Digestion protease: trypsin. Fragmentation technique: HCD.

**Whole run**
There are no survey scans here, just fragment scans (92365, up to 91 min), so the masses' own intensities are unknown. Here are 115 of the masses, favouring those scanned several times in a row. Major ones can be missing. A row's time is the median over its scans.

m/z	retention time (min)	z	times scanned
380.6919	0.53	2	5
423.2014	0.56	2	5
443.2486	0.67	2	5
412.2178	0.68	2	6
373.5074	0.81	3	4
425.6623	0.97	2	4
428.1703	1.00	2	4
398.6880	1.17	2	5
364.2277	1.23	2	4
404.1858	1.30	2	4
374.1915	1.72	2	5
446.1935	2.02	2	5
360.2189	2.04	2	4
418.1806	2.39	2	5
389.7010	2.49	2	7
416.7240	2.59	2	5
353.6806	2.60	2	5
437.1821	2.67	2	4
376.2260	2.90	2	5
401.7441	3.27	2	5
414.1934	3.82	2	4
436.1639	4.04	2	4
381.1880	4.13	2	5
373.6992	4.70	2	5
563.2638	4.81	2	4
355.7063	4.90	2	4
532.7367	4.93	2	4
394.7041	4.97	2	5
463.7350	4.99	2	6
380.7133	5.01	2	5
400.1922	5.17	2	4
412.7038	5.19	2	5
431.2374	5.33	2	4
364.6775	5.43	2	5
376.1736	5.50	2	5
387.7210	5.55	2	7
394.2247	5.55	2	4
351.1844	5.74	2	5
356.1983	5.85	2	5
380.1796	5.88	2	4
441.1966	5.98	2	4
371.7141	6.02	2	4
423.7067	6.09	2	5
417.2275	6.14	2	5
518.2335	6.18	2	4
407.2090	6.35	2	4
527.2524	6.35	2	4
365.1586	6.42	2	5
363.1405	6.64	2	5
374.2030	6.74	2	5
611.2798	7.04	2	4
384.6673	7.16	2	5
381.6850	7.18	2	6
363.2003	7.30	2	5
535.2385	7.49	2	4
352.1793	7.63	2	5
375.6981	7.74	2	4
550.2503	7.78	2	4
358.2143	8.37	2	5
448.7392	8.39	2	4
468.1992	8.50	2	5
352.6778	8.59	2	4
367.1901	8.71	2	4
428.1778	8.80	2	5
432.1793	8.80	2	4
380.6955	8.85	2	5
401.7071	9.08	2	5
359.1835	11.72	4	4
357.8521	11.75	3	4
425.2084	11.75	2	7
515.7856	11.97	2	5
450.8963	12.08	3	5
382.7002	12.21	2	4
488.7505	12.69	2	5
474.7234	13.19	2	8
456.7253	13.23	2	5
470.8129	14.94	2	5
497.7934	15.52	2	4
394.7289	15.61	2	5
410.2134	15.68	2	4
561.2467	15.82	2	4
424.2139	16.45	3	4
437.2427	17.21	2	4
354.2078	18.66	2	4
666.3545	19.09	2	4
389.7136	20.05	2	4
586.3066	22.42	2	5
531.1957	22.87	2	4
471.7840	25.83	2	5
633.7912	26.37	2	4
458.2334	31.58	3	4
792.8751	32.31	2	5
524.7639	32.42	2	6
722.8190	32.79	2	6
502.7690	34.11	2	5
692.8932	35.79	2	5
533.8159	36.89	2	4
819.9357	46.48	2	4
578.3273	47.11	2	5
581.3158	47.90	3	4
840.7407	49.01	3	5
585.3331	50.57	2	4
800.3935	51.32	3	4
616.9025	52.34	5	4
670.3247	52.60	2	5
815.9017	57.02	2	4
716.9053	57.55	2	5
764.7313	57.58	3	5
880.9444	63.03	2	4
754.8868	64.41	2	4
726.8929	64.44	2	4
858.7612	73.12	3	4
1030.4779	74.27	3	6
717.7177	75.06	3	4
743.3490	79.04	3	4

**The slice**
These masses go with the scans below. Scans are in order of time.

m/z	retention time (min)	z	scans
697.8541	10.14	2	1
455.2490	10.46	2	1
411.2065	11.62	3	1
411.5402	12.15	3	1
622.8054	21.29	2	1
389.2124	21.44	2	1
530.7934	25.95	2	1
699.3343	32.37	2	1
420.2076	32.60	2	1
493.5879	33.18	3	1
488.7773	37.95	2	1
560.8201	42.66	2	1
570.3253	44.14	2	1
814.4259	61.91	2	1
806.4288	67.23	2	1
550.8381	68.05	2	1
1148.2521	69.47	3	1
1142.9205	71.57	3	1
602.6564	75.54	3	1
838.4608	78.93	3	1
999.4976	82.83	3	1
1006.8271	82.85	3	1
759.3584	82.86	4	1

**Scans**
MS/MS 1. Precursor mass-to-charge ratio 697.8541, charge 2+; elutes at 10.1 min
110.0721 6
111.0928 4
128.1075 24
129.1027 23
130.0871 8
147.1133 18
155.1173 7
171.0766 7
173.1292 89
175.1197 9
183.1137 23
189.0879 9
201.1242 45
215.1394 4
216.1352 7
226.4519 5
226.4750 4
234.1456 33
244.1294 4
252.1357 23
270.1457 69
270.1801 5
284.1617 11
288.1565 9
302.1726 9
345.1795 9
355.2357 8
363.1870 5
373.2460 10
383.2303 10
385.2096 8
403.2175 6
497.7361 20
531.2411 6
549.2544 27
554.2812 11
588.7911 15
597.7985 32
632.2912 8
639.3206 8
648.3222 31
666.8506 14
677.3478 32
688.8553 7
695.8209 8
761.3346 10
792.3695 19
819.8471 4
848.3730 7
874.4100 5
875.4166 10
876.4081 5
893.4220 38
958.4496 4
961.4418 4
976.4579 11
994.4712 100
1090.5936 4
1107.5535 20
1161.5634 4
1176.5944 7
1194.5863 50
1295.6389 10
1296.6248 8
ID: VTSITTDKGEESK
Match probability: 99%
Explained peaks: 147.1133 [y1] | 234.1456 [y2] | 363.1870 [y3] | 549.2544 [y5] | 677.3478 [y6] | 792.3695 [y7] | 893.4220 [y8] | 994.4712 [y9] | 497.7361 [y9²⁺] | 1107.5535 [y10] | 554.2812 [y10²⁺] | 1194.5863 [y11] | 597.7985 [y11²⁺] | 1295.6389 [y12] | 648.3222 [y12²⁺] | 201.1242 [b2] | 288.1565 [b3] | 1161.5634 [b11] | 129.1027 [y1-H2O] | 130.0871 [y1-NH3] | 216.1352 [y2-H2O] | 345.1795 [y3-H2O] | 531.2411 [y5-H2O] | 875.4166 [y8-H2O] | 976.4579 [y9-H2O] | 588.7911 [y11-H2O²⁺] | 639.3206 [y12-H2O²⁺] | 183.1137 [b2-H2O] | 270.1457 [b3-H2O] | 383.2303 [b4-H2O] | 173.1292 [a2] | 688.8553 [parent-H2O²⁺] | 171.0766 [internal TS-H2O] | 189.0879 [internal TS] | 215.1394 [internal IT] | 244.1294 [internal DK] | 284.1617 [internal TSI-H2O] | 302.1726 [internal TSI] | 403.2175 [internal TSIT]

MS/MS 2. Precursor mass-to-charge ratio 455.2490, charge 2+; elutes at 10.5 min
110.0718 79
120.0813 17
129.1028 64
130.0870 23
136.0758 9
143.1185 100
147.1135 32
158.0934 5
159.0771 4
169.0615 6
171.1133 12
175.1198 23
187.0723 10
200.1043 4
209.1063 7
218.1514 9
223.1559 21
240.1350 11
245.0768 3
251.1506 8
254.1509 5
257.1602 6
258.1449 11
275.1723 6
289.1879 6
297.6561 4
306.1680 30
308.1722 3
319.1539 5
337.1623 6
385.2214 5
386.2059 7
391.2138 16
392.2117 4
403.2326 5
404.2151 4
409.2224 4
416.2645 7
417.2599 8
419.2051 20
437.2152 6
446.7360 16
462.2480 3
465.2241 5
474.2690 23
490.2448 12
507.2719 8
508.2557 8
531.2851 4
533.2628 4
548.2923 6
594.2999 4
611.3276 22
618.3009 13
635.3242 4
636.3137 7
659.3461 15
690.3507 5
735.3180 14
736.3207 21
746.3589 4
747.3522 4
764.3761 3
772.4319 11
ID: HLGAELNR
Match probability: 75%
Next best: HIQDLQR - 5%
Different peptides fit this precursor.
Explained peaks, assuming the first: 175.1198 [y1] | 531.2851 [y4] | 659.3461 [y6] | 772.4319 [y7] | 251.1506 [b2] | 308.1722 [b3] | 508.2557 [b5] | 158.0934 [y1-NH3] | 385.2214 [y3-NH3] | 490.2448 [b5-H2O] | 223.1559 [a2] | 446.7360 [parent-NH3²⁺] | 110.0718 [Imm-H]
Likely co-fragmented peptide: EGIHAQQK, charge 2, m/z 455.74; its peaks: 147.1135 [y1] | 187.0723 [b2] | 275.1723 [y2] | 403.2326 [y3] | 437.2152 [b4] | 474.2690 [y4] | 611.3276 [y5] | 636.3137 [b6]

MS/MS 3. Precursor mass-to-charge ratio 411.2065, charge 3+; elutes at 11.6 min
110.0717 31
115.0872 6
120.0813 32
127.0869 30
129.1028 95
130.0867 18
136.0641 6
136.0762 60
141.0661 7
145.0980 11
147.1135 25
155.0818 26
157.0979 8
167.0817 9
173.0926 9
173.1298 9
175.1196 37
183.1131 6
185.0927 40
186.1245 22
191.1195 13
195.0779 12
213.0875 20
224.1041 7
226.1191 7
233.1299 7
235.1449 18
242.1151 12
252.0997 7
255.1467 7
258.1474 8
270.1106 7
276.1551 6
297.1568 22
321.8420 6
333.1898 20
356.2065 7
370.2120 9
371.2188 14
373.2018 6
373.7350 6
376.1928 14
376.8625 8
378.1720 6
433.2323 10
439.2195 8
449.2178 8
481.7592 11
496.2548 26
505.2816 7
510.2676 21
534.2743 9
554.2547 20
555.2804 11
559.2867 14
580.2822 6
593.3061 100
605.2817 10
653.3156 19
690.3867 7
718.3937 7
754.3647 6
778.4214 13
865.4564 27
ID: DPGPSGKPYSAR
Match probability: 99%
Explained peaks: 175.1196 [y1] | 333.1898 [y3] | 496.2548 [y4] | 593.3061 [y5] | 297.1568 [y5²⁺] | 778.4214 [y7] | 865.4564 [y8] | 433.2323 [y8²⁺] | 481.7592 [y9²⁺] | 510.2676 [y10²⁺] | 213.0875 [b2] | 270.1106 [b3] | 195.0779 [b2-H2O] | 252.0997 [b3-H2O] | 185.0927 [a2] | 242.1151 [a3] | 127.0869 [internal PG-CO] | 155.0818 [internal PG] | 186.1245 [internal GK] | 370.2120 [internal PSGK] | 136.0762 [Imm-Y]

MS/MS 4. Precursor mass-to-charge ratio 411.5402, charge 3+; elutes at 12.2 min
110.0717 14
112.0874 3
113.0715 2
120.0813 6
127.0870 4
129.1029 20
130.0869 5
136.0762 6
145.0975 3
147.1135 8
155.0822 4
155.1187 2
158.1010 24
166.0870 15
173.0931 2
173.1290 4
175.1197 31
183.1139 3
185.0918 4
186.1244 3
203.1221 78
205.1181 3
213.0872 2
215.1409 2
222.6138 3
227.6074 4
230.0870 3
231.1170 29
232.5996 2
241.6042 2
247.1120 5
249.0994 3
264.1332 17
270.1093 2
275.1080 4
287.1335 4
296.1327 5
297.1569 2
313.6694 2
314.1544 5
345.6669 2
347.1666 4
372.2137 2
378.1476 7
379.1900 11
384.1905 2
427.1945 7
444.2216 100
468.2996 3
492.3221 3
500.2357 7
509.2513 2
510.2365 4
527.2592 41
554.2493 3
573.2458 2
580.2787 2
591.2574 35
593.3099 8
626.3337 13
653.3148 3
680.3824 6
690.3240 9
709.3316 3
ID: not identified

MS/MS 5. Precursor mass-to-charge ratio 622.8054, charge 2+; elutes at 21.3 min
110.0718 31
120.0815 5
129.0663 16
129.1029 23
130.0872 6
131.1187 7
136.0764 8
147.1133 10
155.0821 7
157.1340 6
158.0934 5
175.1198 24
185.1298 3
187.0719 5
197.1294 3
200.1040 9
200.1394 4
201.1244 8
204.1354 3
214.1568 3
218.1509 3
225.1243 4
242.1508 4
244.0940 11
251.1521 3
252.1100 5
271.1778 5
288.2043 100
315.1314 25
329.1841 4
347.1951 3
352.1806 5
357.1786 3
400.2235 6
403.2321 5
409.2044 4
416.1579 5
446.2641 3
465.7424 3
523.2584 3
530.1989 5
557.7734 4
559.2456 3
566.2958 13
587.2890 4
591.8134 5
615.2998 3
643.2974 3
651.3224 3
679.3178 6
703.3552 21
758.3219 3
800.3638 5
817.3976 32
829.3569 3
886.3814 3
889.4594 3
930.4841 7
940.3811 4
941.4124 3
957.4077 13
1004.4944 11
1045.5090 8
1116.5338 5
ID: AGADINHYDIR
Match probability: 99%
Explained peaks: 175.1198 [y1] | 288.2043 [y2] | 403.2321 [y3] | 566.2958 [y4] | 703.3552 [y5] | 352.1806 [y5²⁺] | 817.3976 [y6] | 409.2044 [y6²⁺] | 930.4841 [y7] | 465.7424 [y7²⁺] | 1045.5090 [y8] | 523.2584 [y8²⁺] | 587.2890 [y10²⁺] | 129.0663 [b2] | 200.1040 [b3] | 315.1314 [b4] | 679.3178 [b7] | 957.4077 [b9] | 158.0934 [y1-NH3] | 271.1778 [y2-NH3] | 940.3811 [b9-NH3] | 651.3224 [a7] | 187.0719 [internal AD] | 244.0940 [internal GAD] | 252.1100 [internal NH] | 416.1579 [internal HYD] | 530.1989 [internal NHYD] | 110.0718 [Imm-H] | 136.0764 [Imm-Y]
Likely co-fragmented peptide: IQDGGTEVVEAK, charge 2, m/z 623.32; its peaks: 147.1133 [y1] | 218.1509 [y2] | 242.1508 [b2] | 347.1951 [y3] | 357.1786 [b3] | 446.2641 [y4] | 1004.4944 [y10]

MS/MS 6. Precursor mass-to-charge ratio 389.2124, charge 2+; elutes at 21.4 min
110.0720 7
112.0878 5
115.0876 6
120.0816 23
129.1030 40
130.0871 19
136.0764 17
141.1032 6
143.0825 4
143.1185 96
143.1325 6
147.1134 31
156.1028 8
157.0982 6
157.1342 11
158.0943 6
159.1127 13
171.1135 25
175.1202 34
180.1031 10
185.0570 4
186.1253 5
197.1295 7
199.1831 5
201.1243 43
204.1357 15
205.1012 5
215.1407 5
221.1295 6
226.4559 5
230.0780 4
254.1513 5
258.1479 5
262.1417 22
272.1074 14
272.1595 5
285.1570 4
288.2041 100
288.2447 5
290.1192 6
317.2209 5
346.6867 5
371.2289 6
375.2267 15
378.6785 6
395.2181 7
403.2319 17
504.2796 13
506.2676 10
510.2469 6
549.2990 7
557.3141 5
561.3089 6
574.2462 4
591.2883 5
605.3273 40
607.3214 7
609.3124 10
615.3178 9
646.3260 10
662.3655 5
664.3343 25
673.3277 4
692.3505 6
ID: LGTMLDK
Match probability: 99%
Explained peaks: 147.1134 [y1] | 262.1417 [y2] | 375.2267 [y3] | 506.2676 [y4] | 607.3214 [y5] | 664.3343 [y6] | 171.1135 [b2] | 272.1595 [b3] | 129.1030 [y1-H2O] | 130.0871 [y1-NH3] | 646.3260 [y6-H2O] | 254.1513 [b3-H2O] | 143.1185 [a2] | 272.1074 [internal GTM-H2O] | 290.1192 [internal GTM]

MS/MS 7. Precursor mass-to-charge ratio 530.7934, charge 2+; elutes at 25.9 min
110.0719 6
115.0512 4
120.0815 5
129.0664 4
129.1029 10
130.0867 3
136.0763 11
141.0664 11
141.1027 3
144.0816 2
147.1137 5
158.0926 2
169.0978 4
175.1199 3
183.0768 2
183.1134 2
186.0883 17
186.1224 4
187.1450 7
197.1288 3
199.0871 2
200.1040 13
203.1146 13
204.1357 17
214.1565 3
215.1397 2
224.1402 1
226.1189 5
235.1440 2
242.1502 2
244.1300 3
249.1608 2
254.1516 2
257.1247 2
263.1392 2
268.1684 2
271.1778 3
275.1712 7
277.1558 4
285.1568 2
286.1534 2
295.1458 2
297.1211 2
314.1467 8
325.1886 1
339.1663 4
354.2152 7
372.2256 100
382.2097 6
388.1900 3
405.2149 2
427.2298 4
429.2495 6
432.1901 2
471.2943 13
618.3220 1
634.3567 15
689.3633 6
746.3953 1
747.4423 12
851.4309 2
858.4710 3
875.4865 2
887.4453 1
ID: GGAQLYVPAGK
Match probability: 99%
Explained peaks: 147.1137 [y1] | 204.1357 [y2] | 275.1712 [y3] | 372.2256 [y4] | 471.2943 [y5] | 634.3567 [y6] | 747.4423 [y7] | 115.0512 [b2] | 186.0883 [b3] | 314.1467 [b4] | 427.2298 [b5] | 689.3633 [b7] | 129.1029 [y1-H2O] | 130.0867 [y1-NH3] | 186.1224 [y2-H2O] | 354.2152 [y4-H2O] | 858.4710 [y8-NH3] | 297.1211 [b4-NH3] | 158.0926 [a3] | 286.1534 [a4] | 129.0664 [internal GA] | 141.1027 [internal PA-CO] | 169.0978 [internal PA] | 197.1288 [internal VP] | 200.1040 [internal AQ] | 214.1565 [internal QL-CO] | 226.1189 [internal PAG] | 235.1440 [internal YV-CO] | 242.1502 [internal QL] | 249.1608 [internal LY-CO] | 257.1247 [internal GAQ] | 263.1392 [internal YV] | 268.1684 [internal VPA] | 277.1558 [internal LY] | 325.1886 [internal VPAG] | 405.2149 [internal QLY] | 136.0763 [Imm-Y]

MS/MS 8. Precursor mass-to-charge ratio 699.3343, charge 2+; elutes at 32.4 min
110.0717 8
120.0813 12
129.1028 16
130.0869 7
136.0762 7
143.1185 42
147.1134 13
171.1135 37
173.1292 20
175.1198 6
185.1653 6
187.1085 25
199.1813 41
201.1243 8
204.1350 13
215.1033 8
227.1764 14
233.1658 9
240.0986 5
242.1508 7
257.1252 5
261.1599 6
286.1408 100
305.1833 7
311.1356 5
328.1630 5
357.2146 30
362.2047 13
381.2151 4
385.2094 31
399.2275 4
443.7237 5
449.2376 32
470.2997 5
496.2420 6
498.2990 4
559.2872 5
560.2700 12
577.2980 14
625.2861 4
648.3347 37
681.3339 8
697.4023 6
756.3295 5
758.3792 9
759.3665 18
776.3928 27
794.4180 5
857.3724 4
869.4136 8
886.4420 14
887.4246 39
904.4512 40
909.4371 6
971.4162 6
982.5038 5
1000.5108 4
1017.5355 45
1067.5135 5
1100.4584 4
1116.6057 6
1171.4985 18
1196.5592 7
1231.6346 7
ID: IIAENTMEDAYK
Match probability: 90%
Explained peaks: 147.1134 [y1] | 381.2151 [y3] | 496.2420 [y4] | 625.2861 [y5] | 756.3295 [y6] | 857.3724 [y7] | 971.4162 [y8] | 1100.4584 [y9] | 1171.4985 [y10] | 227.1764 [b2] | 129.1028 [y1-H2O] | 130.0869 [y1-NH3] | 199.1813 [a2] | 136.0762 [Imm-Y]

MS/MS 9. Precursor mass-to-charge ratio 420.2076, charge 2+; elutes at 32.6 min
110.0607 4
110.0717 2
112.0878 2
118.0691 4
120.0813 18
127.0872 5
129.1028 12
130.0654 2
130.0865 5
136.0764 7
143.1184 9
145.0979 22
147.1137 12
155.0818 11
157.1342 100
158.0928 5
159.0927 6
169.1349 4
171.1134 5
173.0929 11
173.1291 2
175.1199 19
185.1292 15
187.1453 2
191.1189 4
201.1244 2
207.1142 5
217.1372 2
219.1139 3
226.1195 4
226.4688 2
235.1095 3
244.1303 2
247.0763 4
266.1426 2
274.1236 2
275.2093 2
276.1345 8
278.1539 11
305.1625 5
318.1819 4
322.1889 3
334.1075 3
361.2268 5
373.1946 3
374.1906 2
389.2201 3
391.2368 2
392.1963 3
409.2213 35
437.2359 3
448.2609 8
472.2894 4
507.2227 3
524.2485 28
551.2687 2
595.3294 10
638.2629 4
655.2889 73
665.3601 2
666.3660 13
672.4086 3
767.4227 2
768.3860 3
ID: AIMDSFR
Match probability: 95%
Explained peaks: 175.1199 [y1] | 322.1889 [y2] | 409.2213 [y3] | 524.2485 [y4] | 655.2889 [y5] | 185.1292 [b2] | 158.0928 [y1-NH3] | 305.1625 [y2-NH3] | 392.1963 [y3-NH3] | 507.2227 [y4-NH3] | 638.2629 [y5-NH3] | 157.1342 [a2] | 207.1142 [internal SF-CO] | 235.1095 [internal SF] | 247.0763 [internal MD] | 334.1075 [internal MDS] | 112.0878 [Imm-R-NH3] | 120.0813 [Imm-F]

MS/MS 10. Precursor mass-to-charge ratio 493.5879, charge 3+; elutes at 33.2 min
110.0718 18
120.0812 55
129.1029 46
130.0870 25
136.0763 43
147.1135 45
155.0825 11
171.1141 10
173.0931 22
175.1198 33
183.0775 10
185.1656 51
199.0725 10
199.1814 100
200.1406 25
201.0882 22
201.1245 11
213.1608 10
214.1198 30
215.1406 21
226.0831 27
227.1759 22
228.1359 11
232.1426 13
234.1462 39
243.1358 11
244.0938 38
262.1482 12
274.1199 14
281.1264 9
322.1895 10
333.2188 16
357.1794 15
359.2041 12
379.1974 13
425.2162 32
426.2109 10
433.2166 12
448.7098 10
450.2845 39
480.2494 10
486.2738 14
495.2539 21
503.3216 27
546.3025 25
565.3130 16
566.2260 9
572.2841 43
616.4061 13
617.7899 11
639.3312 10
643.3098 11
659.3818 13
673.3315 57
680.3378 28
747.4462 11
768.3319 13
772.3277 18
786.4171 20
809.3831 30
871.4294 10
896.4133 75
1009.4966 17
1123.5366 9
ID: LIENLSEDDFRK
Match probability: 99%
Explained peaks: 147.1135 [y1] | 450.2845 [y3] | 565.3130 [y4] | 680.3378 [y5] | 809.3831 [y6] | 896.4133 [y7] | 448.7098 [y7²⁺] | 1009.4966 [y8] | 1123.5366 [y9] | 227.1759 [b2] | 129.1029 [y1-H2O] | 130.0870 [y1-NH3] | 617.7899 [y10-H2O²⁺] | 199.1814 [a2] | 357.1794 [internal IEN] | 120.0812 [Imm-F]

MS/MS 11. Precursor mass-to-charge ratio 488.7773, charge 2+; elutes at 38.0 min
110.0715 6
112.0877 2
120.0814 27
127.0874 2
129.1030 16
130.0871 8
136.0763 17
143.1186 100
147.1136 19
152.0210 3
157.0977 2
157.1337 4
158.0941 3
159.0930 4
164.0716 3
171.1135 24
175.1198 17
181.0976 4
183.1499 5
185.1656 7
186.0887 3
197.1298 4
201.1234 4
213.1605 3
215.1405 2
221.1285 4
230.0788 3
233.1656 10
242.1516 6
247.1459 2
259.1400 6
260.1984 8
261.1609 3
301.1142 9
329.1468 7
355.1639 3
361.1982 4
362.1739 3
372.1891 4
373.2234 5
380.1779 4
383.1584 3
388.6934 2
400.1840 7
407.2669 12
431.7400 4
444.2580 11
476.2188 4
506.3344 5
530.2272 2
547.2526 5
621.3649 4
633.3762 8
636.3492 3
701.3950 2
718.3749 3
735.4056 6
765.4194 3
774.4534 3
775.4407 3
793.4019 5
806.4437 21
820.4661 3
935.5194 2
ID: GIANDVFIK
Match probability: 50%
Next best: GLANDVFIK - 50%
Leucine and isoleucine cannot be told apart here.
Explained peaks, assuming the first: 147.1136 [y1] | 260.1984 [y2] | 407.2669 [y3] | 506.3344 [y4] | 621.3649 [y5] | 735.4056 [y6] | 806.4437 [y7] | 171.1135 [b2] | 242.1516 [b3] | 129.1030 [y1-H2O] | 130.0871 [y1-NH3] | 718.3749 [y6-NH3] | 143.1186 [a2] | 158.0941 [internal AN-CO] | 186.0887 [internal AN] | 230.0788 [internal ND] | 233.1656 [internal FI-CO] | 247.1459 [internal VF] | 261.1609 [internal FI] | 301.1142 [internal AND] | 329.1468 [internal NDV] | 362.1739 [internal DVF] | 400.1840 [internal ANDV] | 476.2188 [internal NDVF] | 120.0814 [Imm-F]

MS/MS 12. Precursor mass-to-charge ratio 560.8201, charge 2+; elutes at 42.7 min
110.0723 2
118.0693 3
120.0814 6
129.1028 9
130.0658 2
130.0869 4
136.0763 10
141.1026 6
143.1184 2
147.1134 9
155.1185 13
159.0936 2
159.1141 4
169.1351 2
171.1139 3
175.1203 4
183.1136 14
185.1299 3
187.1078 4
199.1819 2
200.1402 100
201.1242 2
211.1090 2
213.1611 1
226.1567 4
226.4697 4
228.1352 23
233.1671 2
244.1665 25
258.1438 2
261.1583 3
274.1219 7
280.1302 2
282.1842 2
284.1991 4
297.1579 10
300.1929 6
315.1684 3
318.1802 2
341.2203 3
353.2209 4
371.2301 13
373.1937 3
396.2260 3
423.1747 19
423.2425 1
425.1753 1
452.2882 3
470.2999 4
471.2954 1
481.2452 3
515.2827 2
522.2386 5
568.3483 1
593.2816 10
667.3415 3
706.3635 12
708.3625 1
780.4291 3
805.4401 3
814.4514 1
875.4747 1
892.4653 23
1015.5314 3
ID: NILLSVYGNK
Match probability: 99%
Explained peaks: 147.1134 [y1] | 261.1583 [y2] | 318.1802 [y3] | 481.2452 [y4] | 667.3415 [y6] | 780.4291 [y7] | 228.1352 [b2] | 341.2203 [b3] | 129.1028 [y1-H2O] | 130.0869 [y1-NH3] | 211.1090 [b2-NH3] | 200.1402 [a2] | 282.1842 [internal LSV-H2O] | 300.1929 [internal LSV] | 136.0763 [Imm-Y]

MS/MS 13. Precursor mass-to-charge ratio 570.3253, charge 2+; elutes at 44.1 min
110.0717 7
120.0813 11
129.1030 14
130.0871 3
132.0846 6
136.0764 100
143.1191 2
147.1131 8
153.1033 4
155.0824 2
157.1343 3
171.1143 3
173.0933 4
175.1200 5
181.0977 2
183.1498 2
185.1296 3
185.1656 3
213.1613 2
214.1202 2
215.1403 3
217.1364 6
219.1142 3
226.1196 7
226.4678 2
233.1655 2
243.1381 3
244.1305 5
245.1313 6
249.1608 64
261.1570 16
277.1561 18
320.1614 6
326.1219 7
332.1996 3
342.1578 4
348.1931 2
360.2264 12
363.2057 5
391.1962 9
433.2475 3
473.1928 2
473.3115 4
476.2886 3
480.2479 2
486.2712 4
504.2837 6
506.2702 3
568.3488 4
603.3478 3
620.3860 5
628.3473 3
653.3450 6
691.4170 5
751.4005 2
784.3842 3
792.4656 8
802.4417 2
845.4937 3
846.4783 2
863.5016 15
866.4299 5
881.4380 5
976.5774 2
ID: YLATAFIVNK
Match probability: 99%
Explained peaks: 147.1131 [y1] | 261.1570 [y2] | 360.2264 [y3] | 473.3115 [y4] | 620.3860 [y5] | 691.4170 [y6] | 792.4656 [y7] | 863.5016 [y8] | 277.1561 [b2] | 348.1931 [b3] | 129.1030 [y1-H2O] | 130.0871 [y1-NH3] | 244.1305 [y2-NH3] | 603.3478 [y5-NH3] | 845.4937 [y8-H2O] | 846.4783 [y8-NH3] | 249.1608 [a2] | 155.0824 [internal AT-H2O] | 157.1343 [internal LA-CO] | 173.0933 [internal AT] | 185.1296 [internal LA] | 185.1656 [internal IV-CO] | 213.1613 [internal IV] | 214.1202 [internal VN] | 219.1142 [internal AF] | 320.1614 [internal TAF] | 332.1996 [internal AFI] | 391.1962 [internal ATAF] | 433.2475 [internal TAFI] | 120.0813 [Imm-F] | 136.0764 [Imm-Y]

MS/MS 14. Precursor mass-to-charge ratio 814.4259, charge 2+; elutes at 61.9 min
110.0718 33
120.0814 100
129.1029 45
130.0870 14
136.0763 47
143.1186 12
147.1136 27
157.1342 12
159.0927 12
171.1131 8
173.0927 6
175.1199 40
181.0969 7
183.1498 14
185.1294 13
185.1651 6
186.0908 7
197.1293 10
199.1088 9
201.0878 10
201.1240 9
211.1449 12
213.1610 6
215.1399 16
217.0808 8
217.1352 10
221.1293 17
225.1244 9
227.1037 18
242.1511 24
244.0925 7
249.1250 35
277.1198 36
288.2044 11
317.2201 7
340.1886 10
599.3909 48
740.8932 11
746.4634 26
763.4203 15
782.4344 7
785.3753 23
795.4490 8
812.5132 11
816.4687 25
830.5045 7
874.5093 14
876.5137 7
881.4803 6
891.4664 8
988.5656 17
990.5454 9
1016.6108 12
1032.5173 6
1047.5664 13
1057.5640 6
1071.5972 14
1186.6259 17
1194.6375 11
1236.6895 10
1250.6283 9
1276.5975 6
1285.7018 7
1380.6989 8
ID: FPM(ox)GYSVEIASLGLK
Match probability: 90%
Explained peaks: 147.1136 [y1] | 317.2201 [y3] | 830.5045 [y8] | 1016.6108 [y10] | 1236.6895 [y12] | 740.8932 [y14²⁺] | 129.1029 [y1-H2O] | 130.0870 [y1-NH3] | 217.1352 [a2] | 782.4344 [parent-CH4SO²⁺] | 120.0814 [Imm-F] | 136.0763 [Imm-Y]
Likely co-fragmented peptide: TFGEFGNITSAVVMR, charge 2, m/z 814.91; its peaks: 175.1199 [y1] | 249.1250 [b2] | 763.4203 [y7] | 990.5454 [y9] | 1047.5664 [y10] | 1194.6375 [y11] | 1380.6989 [y13]

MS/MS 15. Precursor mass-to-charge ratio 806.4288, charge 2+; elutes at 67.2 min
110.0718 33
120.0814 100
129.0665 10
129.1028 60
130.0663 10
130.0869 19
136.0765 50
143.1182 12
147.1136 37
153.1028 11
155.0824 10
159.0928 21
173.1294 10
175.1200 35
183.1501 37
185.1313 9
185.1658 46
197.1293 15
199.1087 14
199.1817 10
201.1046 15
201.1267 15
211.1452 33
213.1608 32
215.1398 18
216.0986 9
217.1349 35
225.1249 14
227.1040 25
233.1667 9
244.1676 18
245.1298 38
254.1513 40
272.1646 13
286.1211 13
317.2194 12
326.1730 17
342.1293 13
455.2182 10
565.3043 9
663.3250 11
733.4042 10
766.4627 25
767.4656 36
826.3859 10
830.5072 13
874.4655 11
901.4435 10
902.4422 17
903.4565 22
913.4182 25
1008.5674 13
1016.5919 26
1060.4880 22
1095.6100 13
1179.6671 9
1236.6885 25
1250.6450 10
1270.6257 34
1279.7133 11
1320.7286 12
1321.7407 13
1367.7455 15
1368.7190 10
Relative to scan 14, the neutral mass is about 15.99 Da lighter. Shared peaks include that scan's y1, y3, y8 and y12.
ID: FPMGYSVEIASLGLK
Match probability: 99%
Explained peaks: 147.1136 [y1] | 317.2194 [y3] | 830.5072 [y8] | 1179.6671 [y11] | 1236.6885 [y12] | 245.1298 [b2] | 129.1028 [y1-H2O] | 130.0869 [y1-NH3] | 217.1349 [a2] | 286.1211 [internal PMG] | 120.0814 [Imm-F] | 136.0765 [Imm-Y]

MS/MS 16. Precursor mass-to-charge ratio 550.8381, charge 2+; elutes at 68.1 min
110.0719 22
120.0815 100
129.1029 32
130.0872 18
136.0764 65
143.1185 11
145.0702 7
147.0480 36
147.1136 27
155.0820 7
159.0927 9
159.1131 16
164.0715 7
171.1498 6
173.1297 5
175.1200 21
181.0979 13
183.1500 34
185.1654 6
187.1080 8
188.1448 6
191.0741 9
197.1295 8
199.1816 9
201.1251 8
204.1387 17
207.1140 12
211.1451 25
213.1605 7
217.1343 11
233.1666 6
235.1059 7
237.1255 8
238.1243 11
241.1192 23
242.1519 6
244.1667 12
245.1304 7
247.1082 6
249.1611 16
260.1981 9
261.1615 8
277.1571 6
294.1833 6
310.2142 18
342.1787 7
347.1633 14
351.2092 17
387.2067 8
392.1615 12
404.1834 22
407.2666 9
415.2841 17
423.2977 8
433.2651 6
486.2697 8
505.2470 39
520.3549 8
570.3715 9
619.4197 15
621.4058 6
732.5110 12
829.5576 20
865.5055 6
ID: GDVPLVLFLK
Match probability: 99%
Explained peaks: 147.1136 [y1] | 260.1981 [y2] | 407.2666 [y3] | 520.3549 [y4] | 619.4197 [y5] | 310.2142 [y5²⁺] | 732.5110 [y6] | 829.5576 [y7] | 415.2841 [y7²⁺] | 129.1029 [y1-H2O] | 130.0872 [y1-NH3] | 423.2977 [internal PLVL] | 570.3715 [internal PLVLF] | 120.0815 [Imm-F]

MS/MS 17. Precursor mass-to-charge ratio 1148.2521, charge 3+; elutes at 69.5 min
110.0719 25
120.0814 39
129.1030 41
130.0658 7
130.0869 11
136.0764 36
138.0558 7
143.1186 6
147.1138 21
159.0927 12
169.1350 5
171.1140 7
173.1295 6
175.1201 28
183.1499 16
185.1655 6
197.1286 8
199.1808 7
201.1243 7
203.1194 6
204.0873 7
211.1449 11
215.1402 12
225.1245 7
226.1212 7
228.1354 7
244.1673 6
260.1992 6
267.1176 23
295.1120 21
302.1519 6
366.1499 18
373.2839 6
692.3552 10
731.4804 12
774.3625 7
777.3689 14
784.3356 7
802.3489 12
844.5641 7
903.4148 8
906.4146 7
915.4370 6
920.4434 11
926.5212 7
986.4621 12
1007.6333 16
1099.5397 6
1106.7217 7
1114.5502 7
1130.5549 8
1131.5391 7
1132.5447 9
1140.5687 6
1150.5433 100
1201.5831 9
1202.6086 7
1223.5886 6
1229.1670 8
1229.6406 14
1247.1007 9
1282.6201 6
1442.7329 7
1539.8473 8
ID: M(ox)FAGAGGALGHPPPDSPTLDSSEQVYISSLALLK
Match probability: 90%
Explained peaks: 147.1138 [y1] | 260.1992 [y2] | 373.2839 [y3] | 731.4804 [y7] | 844.5641 [y8] | 1007.6333 [y9] | 1229.1670 [y23²⁺] | 295.1120 [b2] | 366.1499 [b3] | 986.4621 [b11] | 129.1030 [y1-H2O] | 130.0869 [y1-NH3] | 302.1519 [b3-CH4SO] | 774.3625 [b9-H2O] | 267.1176 [a2] | 110.0719 [Imm-H] | 120.0814 [Imm-F] | 136.0764 [Imm-Y]

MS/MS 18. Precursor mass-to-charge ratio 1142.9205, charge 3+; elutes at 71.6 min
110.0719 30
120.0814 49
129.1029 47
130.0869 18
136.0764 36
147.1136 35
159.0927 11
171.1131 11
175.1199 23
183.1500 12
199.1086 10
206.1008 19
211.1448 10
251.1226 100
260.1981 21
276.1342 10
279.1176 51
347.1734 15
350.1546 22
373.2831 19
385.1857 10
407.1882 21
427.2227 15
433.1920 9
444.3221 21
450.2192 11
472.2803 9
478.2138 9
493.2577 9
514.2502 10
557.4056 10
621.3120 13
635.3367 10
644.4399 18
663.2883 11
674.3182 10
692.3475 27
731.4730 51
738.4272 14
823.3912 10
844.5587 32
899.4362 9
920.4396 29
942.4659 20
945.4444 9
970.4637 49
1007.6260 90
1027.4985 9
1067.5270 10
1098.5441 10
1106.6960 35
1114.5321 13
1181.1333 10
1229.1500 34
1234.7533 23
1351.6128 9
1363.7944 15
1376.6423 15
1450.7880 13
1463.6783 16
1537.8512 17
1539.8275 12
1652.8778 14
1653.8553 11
Relative to scan 17, the neutral mass is about 15.99 Da lighter. Recurring here: that scan's y1, y2, y3, y7, y8, y9 and y23²⁺. Shifted by that mass: scan 17's b2 to 279.1176, b3 to 350.1546, b11 to 970.4637.
ID: MFAGAGGALGHPPPDSPTLDSSEQVYISSLALLK
Match probability: 90%
Explained peaks: 147.1136 [y1] | 260.1981 [y2] | 373.2831 [y3] | 444.3221 [y4] | 557.4056 [y5] | 644.4399 [y6] | 731.4730 [y7] | 844.5587 [y8] | 1007.6260 [y9] | 1106.6960 [y10] | 1234.7533 [y11] | 1363.7944 [y12] | 1537.8512 [y14] | 1652.8778 [y15] | 1229.1500 [y23²⁺] | 279.1176 [b2] | 350.1546 [b3] | 478.2138 [b5] | 663.2883 [b8] | 970.4637 [b11] | 1067.5270 [b12] | 1376.6423 [b15] | 1463.6783 [b16] | 945.4444 [b20²⁺] | 129.1029 [y1-H2O] | 130.0869 [y1-NH3] | 251.1226 [a2] | 450.2192 [a5] | 942.4659 [a11] | 171.1131 [internal LG] | 199.1086 [internal PT] | 276.1342 [internal FAG] | 347.1734 [internal FAGA] | 427.2227 [internal PTLD] | 514.2502 [internal PTLDS] | 110.0719 [Imm-H] | 120.0814 [Imm-F] | 136.0764 [Imm-Y]

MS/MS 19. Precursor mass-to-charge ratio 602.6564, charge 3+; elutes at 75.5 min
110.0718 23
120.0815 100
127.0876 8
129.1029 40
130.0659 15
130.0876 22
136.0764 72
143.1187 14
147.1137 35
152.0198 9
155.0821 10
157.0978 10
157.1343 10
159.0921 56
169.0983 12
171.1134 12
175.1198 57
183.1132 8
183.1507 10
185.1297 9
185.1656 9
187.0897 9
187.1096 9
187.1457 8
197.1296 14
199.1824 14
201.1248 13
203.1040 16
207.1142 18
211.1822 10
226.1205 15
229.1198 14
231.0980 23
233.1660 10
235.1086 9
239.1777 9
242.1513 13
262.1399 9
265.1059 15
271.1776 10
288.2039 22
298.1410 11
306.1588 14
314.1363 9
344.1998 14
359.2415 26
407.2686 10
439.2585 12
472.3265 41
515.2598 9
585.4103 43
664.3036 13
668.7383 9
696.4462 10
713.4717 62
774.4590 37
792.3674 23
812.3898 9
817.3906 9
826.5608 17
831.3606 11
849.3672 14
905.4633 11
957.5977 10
ID: TETYGPAEMIQILAIR
Match probability: 99%
Explained peaks: 175.1198 [y1] | 288.2039 [y2] | 359.2415 [y3] | 472.3265 [y4] | 585.4103 [y5] | 713.4717 [y6] | 826.5608 [y7] | 957.5977 [y8] | 231.0980 [b2] | 849.3672 [b8] | 271.1776 [y2-NH3] | 696.4462 [y6-NH3] | 314.1363 [b3-H2O] | 831.3606 [b8-H2O] | 203.1040 [a2] | 226.1205 [internal GPA] | 298.1410 [internal PAE] | 136.0764 [Imm-Y]

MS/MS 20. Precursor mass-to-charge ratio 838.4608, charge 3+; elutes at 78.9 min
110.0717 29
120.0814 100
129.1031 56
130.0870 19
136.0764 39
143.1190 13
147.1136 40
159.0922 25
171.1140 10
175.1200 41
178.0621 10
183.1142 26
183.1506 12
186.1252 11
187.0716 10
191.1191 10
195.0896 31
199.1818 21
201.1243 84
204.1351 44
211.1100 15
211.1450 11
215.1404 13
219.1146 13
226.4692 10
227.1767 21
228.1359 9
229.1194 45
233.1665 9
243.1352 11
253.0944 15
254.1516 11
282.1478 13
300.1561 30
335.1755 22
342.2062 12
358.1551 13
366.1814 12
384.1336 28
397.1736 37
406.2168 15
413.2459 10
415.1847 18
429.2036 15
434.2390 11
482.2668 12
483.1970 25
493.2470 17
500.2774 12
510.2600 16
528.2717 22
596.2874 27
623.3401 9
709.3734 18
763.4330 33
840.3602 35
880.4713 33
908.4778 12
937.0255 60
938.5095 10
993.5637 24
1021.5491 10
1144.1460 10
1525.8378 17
ID: EVADLILSFPEERPVIVLSAMGK
Match probability: 99%
Explained peaks: 147.1136 [y1] | 204.1351 [y2] | 335.1755 [y3] | 406.2168 [y4] | 493.2470 [y5] | 1525.8378 [y14] | 763.4330 [y14²⁺] | 880.4713 [y16²⁺] | 937.0255 [y17²⁺] | 993.5637 [y18²⁺] | 229.1194 [b2] | 300.1561 [b3] | 415.1847 [b4] | 528.2717 [b5] | 129.1031 [y1-H2O] | 130.0870 [y1-NH3] | 186.1252 [y2-H2O] | 211.1100 [b2-H2O] | 282.1478 [b3-H2O] | 397.1736 [b4-H2O] | 510.2600 [b5-H2O] | 623.3401 [b6-H2O] | 201.1243 [a2] | 500.2774 [a5] | 143.1190 [internal VA-CO] | 171.1140 [internal VA] | 187.0716 [internal AD] | 199.1818 [internal LI-CO] | 227.1767 [internal LI] | 342.2062 [internal DLI] | 120.0814 [Imm-F]

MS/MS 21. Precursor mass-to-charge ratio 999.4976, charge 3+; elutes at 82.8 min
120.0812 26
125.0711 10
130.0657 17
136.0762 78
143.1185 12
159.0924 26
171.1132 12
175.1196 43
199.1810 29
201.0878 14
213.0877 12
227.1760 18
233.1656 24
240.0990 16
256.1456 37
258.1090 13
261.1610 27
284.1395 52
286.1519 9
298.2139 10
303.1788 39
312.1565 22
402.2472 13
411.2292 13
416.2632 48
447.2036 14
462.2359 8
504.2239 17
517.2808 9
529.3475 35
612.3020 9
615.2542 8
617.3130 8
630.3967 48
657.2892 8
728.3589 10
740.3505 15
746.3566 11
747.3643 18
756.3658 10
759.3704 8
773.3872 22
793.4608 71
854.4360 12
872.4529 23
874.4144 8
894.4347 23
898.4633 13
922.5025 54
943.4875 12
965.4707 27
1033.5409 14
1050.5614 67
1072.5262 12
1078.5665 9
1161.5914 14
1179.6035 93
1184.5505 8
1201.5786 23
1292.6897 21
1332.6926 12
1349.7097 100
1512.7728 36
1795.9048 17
ID: IFSNPDVVAEEPWYGIEQEYTLLQR
Match probability: 99%
Explained peaks: 175.1196 [y1] | 303.1788 [y2] | 416.2632 [y3] | 529.3475 [y4] | 630.3967 [y5] | 793.4608 [y6] | 922.5025 [y7] | 1050.5614 [y8] | 1179.6035 [y9] | 1292.6897 [y10] | 1349.7097 [y11] | 1512.7728 [y12] | 1795.9048 [y14] | 898.4633 [y14²⁺] | 261.1610 [b2] | 462.2359 [b4] | 773.3872 [b7] | 872.4529 [b8] | 943.4875 [b9] | 1072.5262 [b10] | 1201.5786 [b11] | 286.1519 [y2-NH3] | 1033.5409 [y8-NH3] | 1161.5914 [y9-H2O] | 1332.6926 [y11-NH3] | 657.2892 [b6-NH3] | 756.3658 [b7-NH3] | 854.4360 [b8-H2O] | 1184.5505 [b11-NH3] | 233.1656 [a2] | 143.1185 [internal VA-CO] | 171.1132 [internal VA] | 201.0878 [internal AE] | 213.0877 [internal PD] | 240.0990 [internal EQ-H2O] | 256.1456 [internal PW-CO] | 258.1090 [internal EQ] | 284.1395 [internal PW] | 312.1565 [internal PDV] | 447.2036 [internal PWY] | 504.2239 [internal PWYG] | 617.3130 [internal PWYGI] | 746.3566 [internal PWYGIE] | 120.0812 [Imm-F] | 136.0762 [Imm-Y] | 159.0924 [Imm-W]
Likely co-fragmented peptide: LIAFYDDNHISIDGDTEIAFTEDVGAR, charge 3, m/z 999.81; its peaks: 227.1760 [b2] | 298.2139 [b3] | 402.2472 [y4] | 747.3643 [y7] | 894.4347 [y8] | 965.4707 [y9]

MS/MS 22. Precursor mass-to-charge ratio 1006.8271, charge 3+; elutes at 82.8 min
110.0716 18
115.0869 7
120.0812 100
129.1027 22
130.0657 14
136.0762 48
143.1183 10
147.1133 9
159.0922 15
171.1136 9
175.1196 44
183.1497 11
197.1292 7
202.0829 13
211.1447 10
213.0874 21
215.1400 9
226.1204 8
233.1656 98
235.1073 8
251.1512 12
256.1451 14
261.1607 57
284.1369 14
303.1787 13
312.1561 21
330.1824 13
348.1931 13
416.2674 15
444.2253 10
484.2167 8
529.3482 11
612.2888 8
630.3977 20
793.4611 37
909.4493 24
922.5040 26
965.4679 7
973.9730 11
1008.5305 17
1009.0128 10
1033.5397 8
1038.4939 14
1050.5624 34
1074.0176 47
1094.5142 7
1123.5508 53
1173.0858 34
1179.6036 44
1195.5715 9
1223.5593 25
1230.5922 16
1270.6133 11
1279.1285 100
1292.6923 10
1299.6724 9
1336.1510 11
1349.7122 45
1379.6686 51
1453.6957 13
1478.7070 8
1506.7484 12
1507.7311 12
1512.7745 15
Compared with scan 21, the neutral mass is about 21.99 Da heavier. Recurring here: scan 21's y5, y6, y7, y8, y9, y10, y11 and y12. Shifted by that mass: that scan's b11 to 1223.5593.
ID: IFSNPDVVAEEPWYGIEQEYTLLQR with a sodium ion in place of a proton (+21.982 Da); the site is not settled
Match probability: 90%
Explained peaks: 175.1196 [y1] | 303.1787 [y2] | 416.2674 [y3] | 529.3482 [y4] | 630.3977 [y5] | 793.4611 [y6] | 922.5040 [y7] | 1050.5624 [y8] | 1179.6036 [y9] | 1292.6923 [y10] | 1349.7122 [y11] | 1512.7745 [y12] | 973.9730 [y15²⁺] | 1038.4939 [y16²⁺] | 1074.0176 [y17²⁺] | 1123.5508 [y18²⁺] | 1173.0858 [y19²⁺] | 1230.5922 [y20²⁺] | 1279.1285 [y21²⁺] | 1336.1510 [y22²⁺] | 1379.6686 [y23²⁺] | 261.1607 [b2] | 348.1931 [b3] | 1223.5593 [b11] | 1033.5397 [y8-NH3] | 965.4679 [y15-NH3²⁺] | 1270.6133 [y21-NH3²⁺] | 330.1824 [b3-H2O] | 444.2253 [b4-H2O] | 233.1656 [a2] | 1195.5715 [a11] | 143.1183 [internal VA-CO] | 171.1136 [internal VA] | 197.1292 [internal TL-H2O] | 202.0829 [internal SN] | 213.0874 [internal PD] | 215.1400 [internal TL] | 235.1073 [internal FS] | 312.1561 [internal PDV] | 120.0812 [Imm-F] | 136.0762 [Imm-Y] | 159.0922 [Imm-W]

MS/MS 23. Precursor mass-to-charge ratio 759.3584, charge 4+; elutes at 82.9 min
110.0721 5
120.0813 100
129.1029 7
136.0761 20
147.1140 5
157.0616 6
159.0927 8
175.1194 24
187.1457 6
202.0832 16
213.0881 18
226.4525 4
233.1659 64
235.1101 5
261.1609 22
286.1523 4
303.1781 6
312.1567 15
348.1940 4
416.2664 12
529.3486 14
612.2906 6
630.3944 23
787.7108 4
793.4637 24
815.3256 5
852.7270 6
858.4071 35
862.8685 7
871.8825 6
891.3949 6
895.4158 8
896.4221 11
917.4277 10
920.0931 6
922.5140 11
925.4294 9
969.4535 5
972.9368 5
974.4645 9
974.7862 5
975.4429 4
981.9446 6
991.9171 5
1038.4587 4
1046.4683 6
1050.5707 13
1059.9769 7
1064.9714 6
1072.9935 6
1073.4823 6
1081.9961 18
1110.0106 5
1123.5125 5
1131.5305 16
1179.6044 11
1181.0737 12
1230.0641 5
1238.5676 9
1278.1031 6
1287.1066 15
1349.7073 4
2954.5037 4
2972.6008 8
Compared with scan 21, this peptide measures about 37.93 Da heavier. Shared peaks include scan 21's y3, y4, y5, y6, y7, y8, y9 and y11.
ID: IFSNPDVVAEEPWYGIEQEYTLLQR + a calcium ion in place of two protons (+37.947 Da) (site open)
Match probability: 90%
Explained peaks: 175.1194 [y1] | 303.1781 [y2] | 416.2664 [y3] | 529.3486 [y4] | 630.3944 [y5] | 793.4637 [y6] | 922.5140 [y7] | 1050.5707 [y8] | 1179.6044 [y9] | 1349.7073 [y11] | 981.9446 [y15²⁺] | 1046.4683 [y16²⁺] | 1081.9961 [y17²⁺] | 1131.5305 [y18²⁺] | 1181.0737 [y19²⁺] | 1238.5676 [y20²⁺] | 1287.1066 [y21²⁺] | 261.1609 [b2] | 348.1940 [b3] | 286.1523 [y2-NH3] | 972.9368 [y15-H2O²⁺] | 1072.9935 [y17-H2O²⁺] | 1073.4823 [y17-NH3²⁺] | 1230.0641 [y20-NH3²⁺] | 1278.1031 [y21-H2O²⁺] | 233.1659 [a2] | 202.0832 [internal SN] | 213.0881 [internal PD] | 235.1101 [internal FS] | 312.1567 [internal PDV] | 120.0813 [Imm-F] | 136.0761 [Imm-Y] | 159.0927 [Imm-W]

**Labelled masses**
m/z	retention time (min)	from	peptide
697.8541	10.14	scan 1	VTSITTDKGEESK
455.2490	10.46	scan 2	HLGAELNR (uncertain)
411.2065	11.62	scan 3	DPGPSGKPYSAR
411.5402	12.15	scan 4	no label
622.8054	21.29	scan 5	AGADINHYDIR
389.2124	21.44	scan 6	LGTMLDK
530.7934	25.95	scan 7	GGAQLYVPAGK
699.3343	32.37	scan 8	IIAENTMEDAYK
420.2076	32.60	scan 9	AIMDSFR
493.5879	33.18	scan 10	LIENLSEDDFRK
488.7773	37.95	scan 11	GIANDVFIK (I or L uncertain)
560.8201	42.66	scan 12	NILLSVYGNK
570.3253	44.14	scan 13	YLATAFIVNK
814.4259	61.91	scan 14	FPM(ox)GYSVEIASLGLK
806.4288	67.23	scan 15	FPMGYSVEIASLGLK
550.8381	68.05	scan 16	GDVPLVLFLK
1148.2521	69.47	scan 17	M(ox)FAGAGGALGHPPPDSPTLDSSEQVYISSLALLK
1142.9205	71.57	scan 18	MFAGAGGALGHPPPDSPTLDSSEQVYISSLALLK
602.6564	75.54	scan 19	TETYGPAEMIQILAIR
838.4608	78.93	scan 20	EVADLILSFPEERPVIVLSAMGK
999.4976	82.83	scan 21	IFSNPDVVAEEPWYGIEQEYTLLQR
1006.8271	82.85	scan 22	IFSNPDVVAEEPWYGIEQEYTLLQR with a sodium ion in place of a proton (+21.982 Da); the site is not settled
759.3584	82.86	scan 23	IFSNPDVVAEEPWYGIEQEYTLLQR and a calcium ion in place of two protons (+37.947 Da), position not fixed by the fragments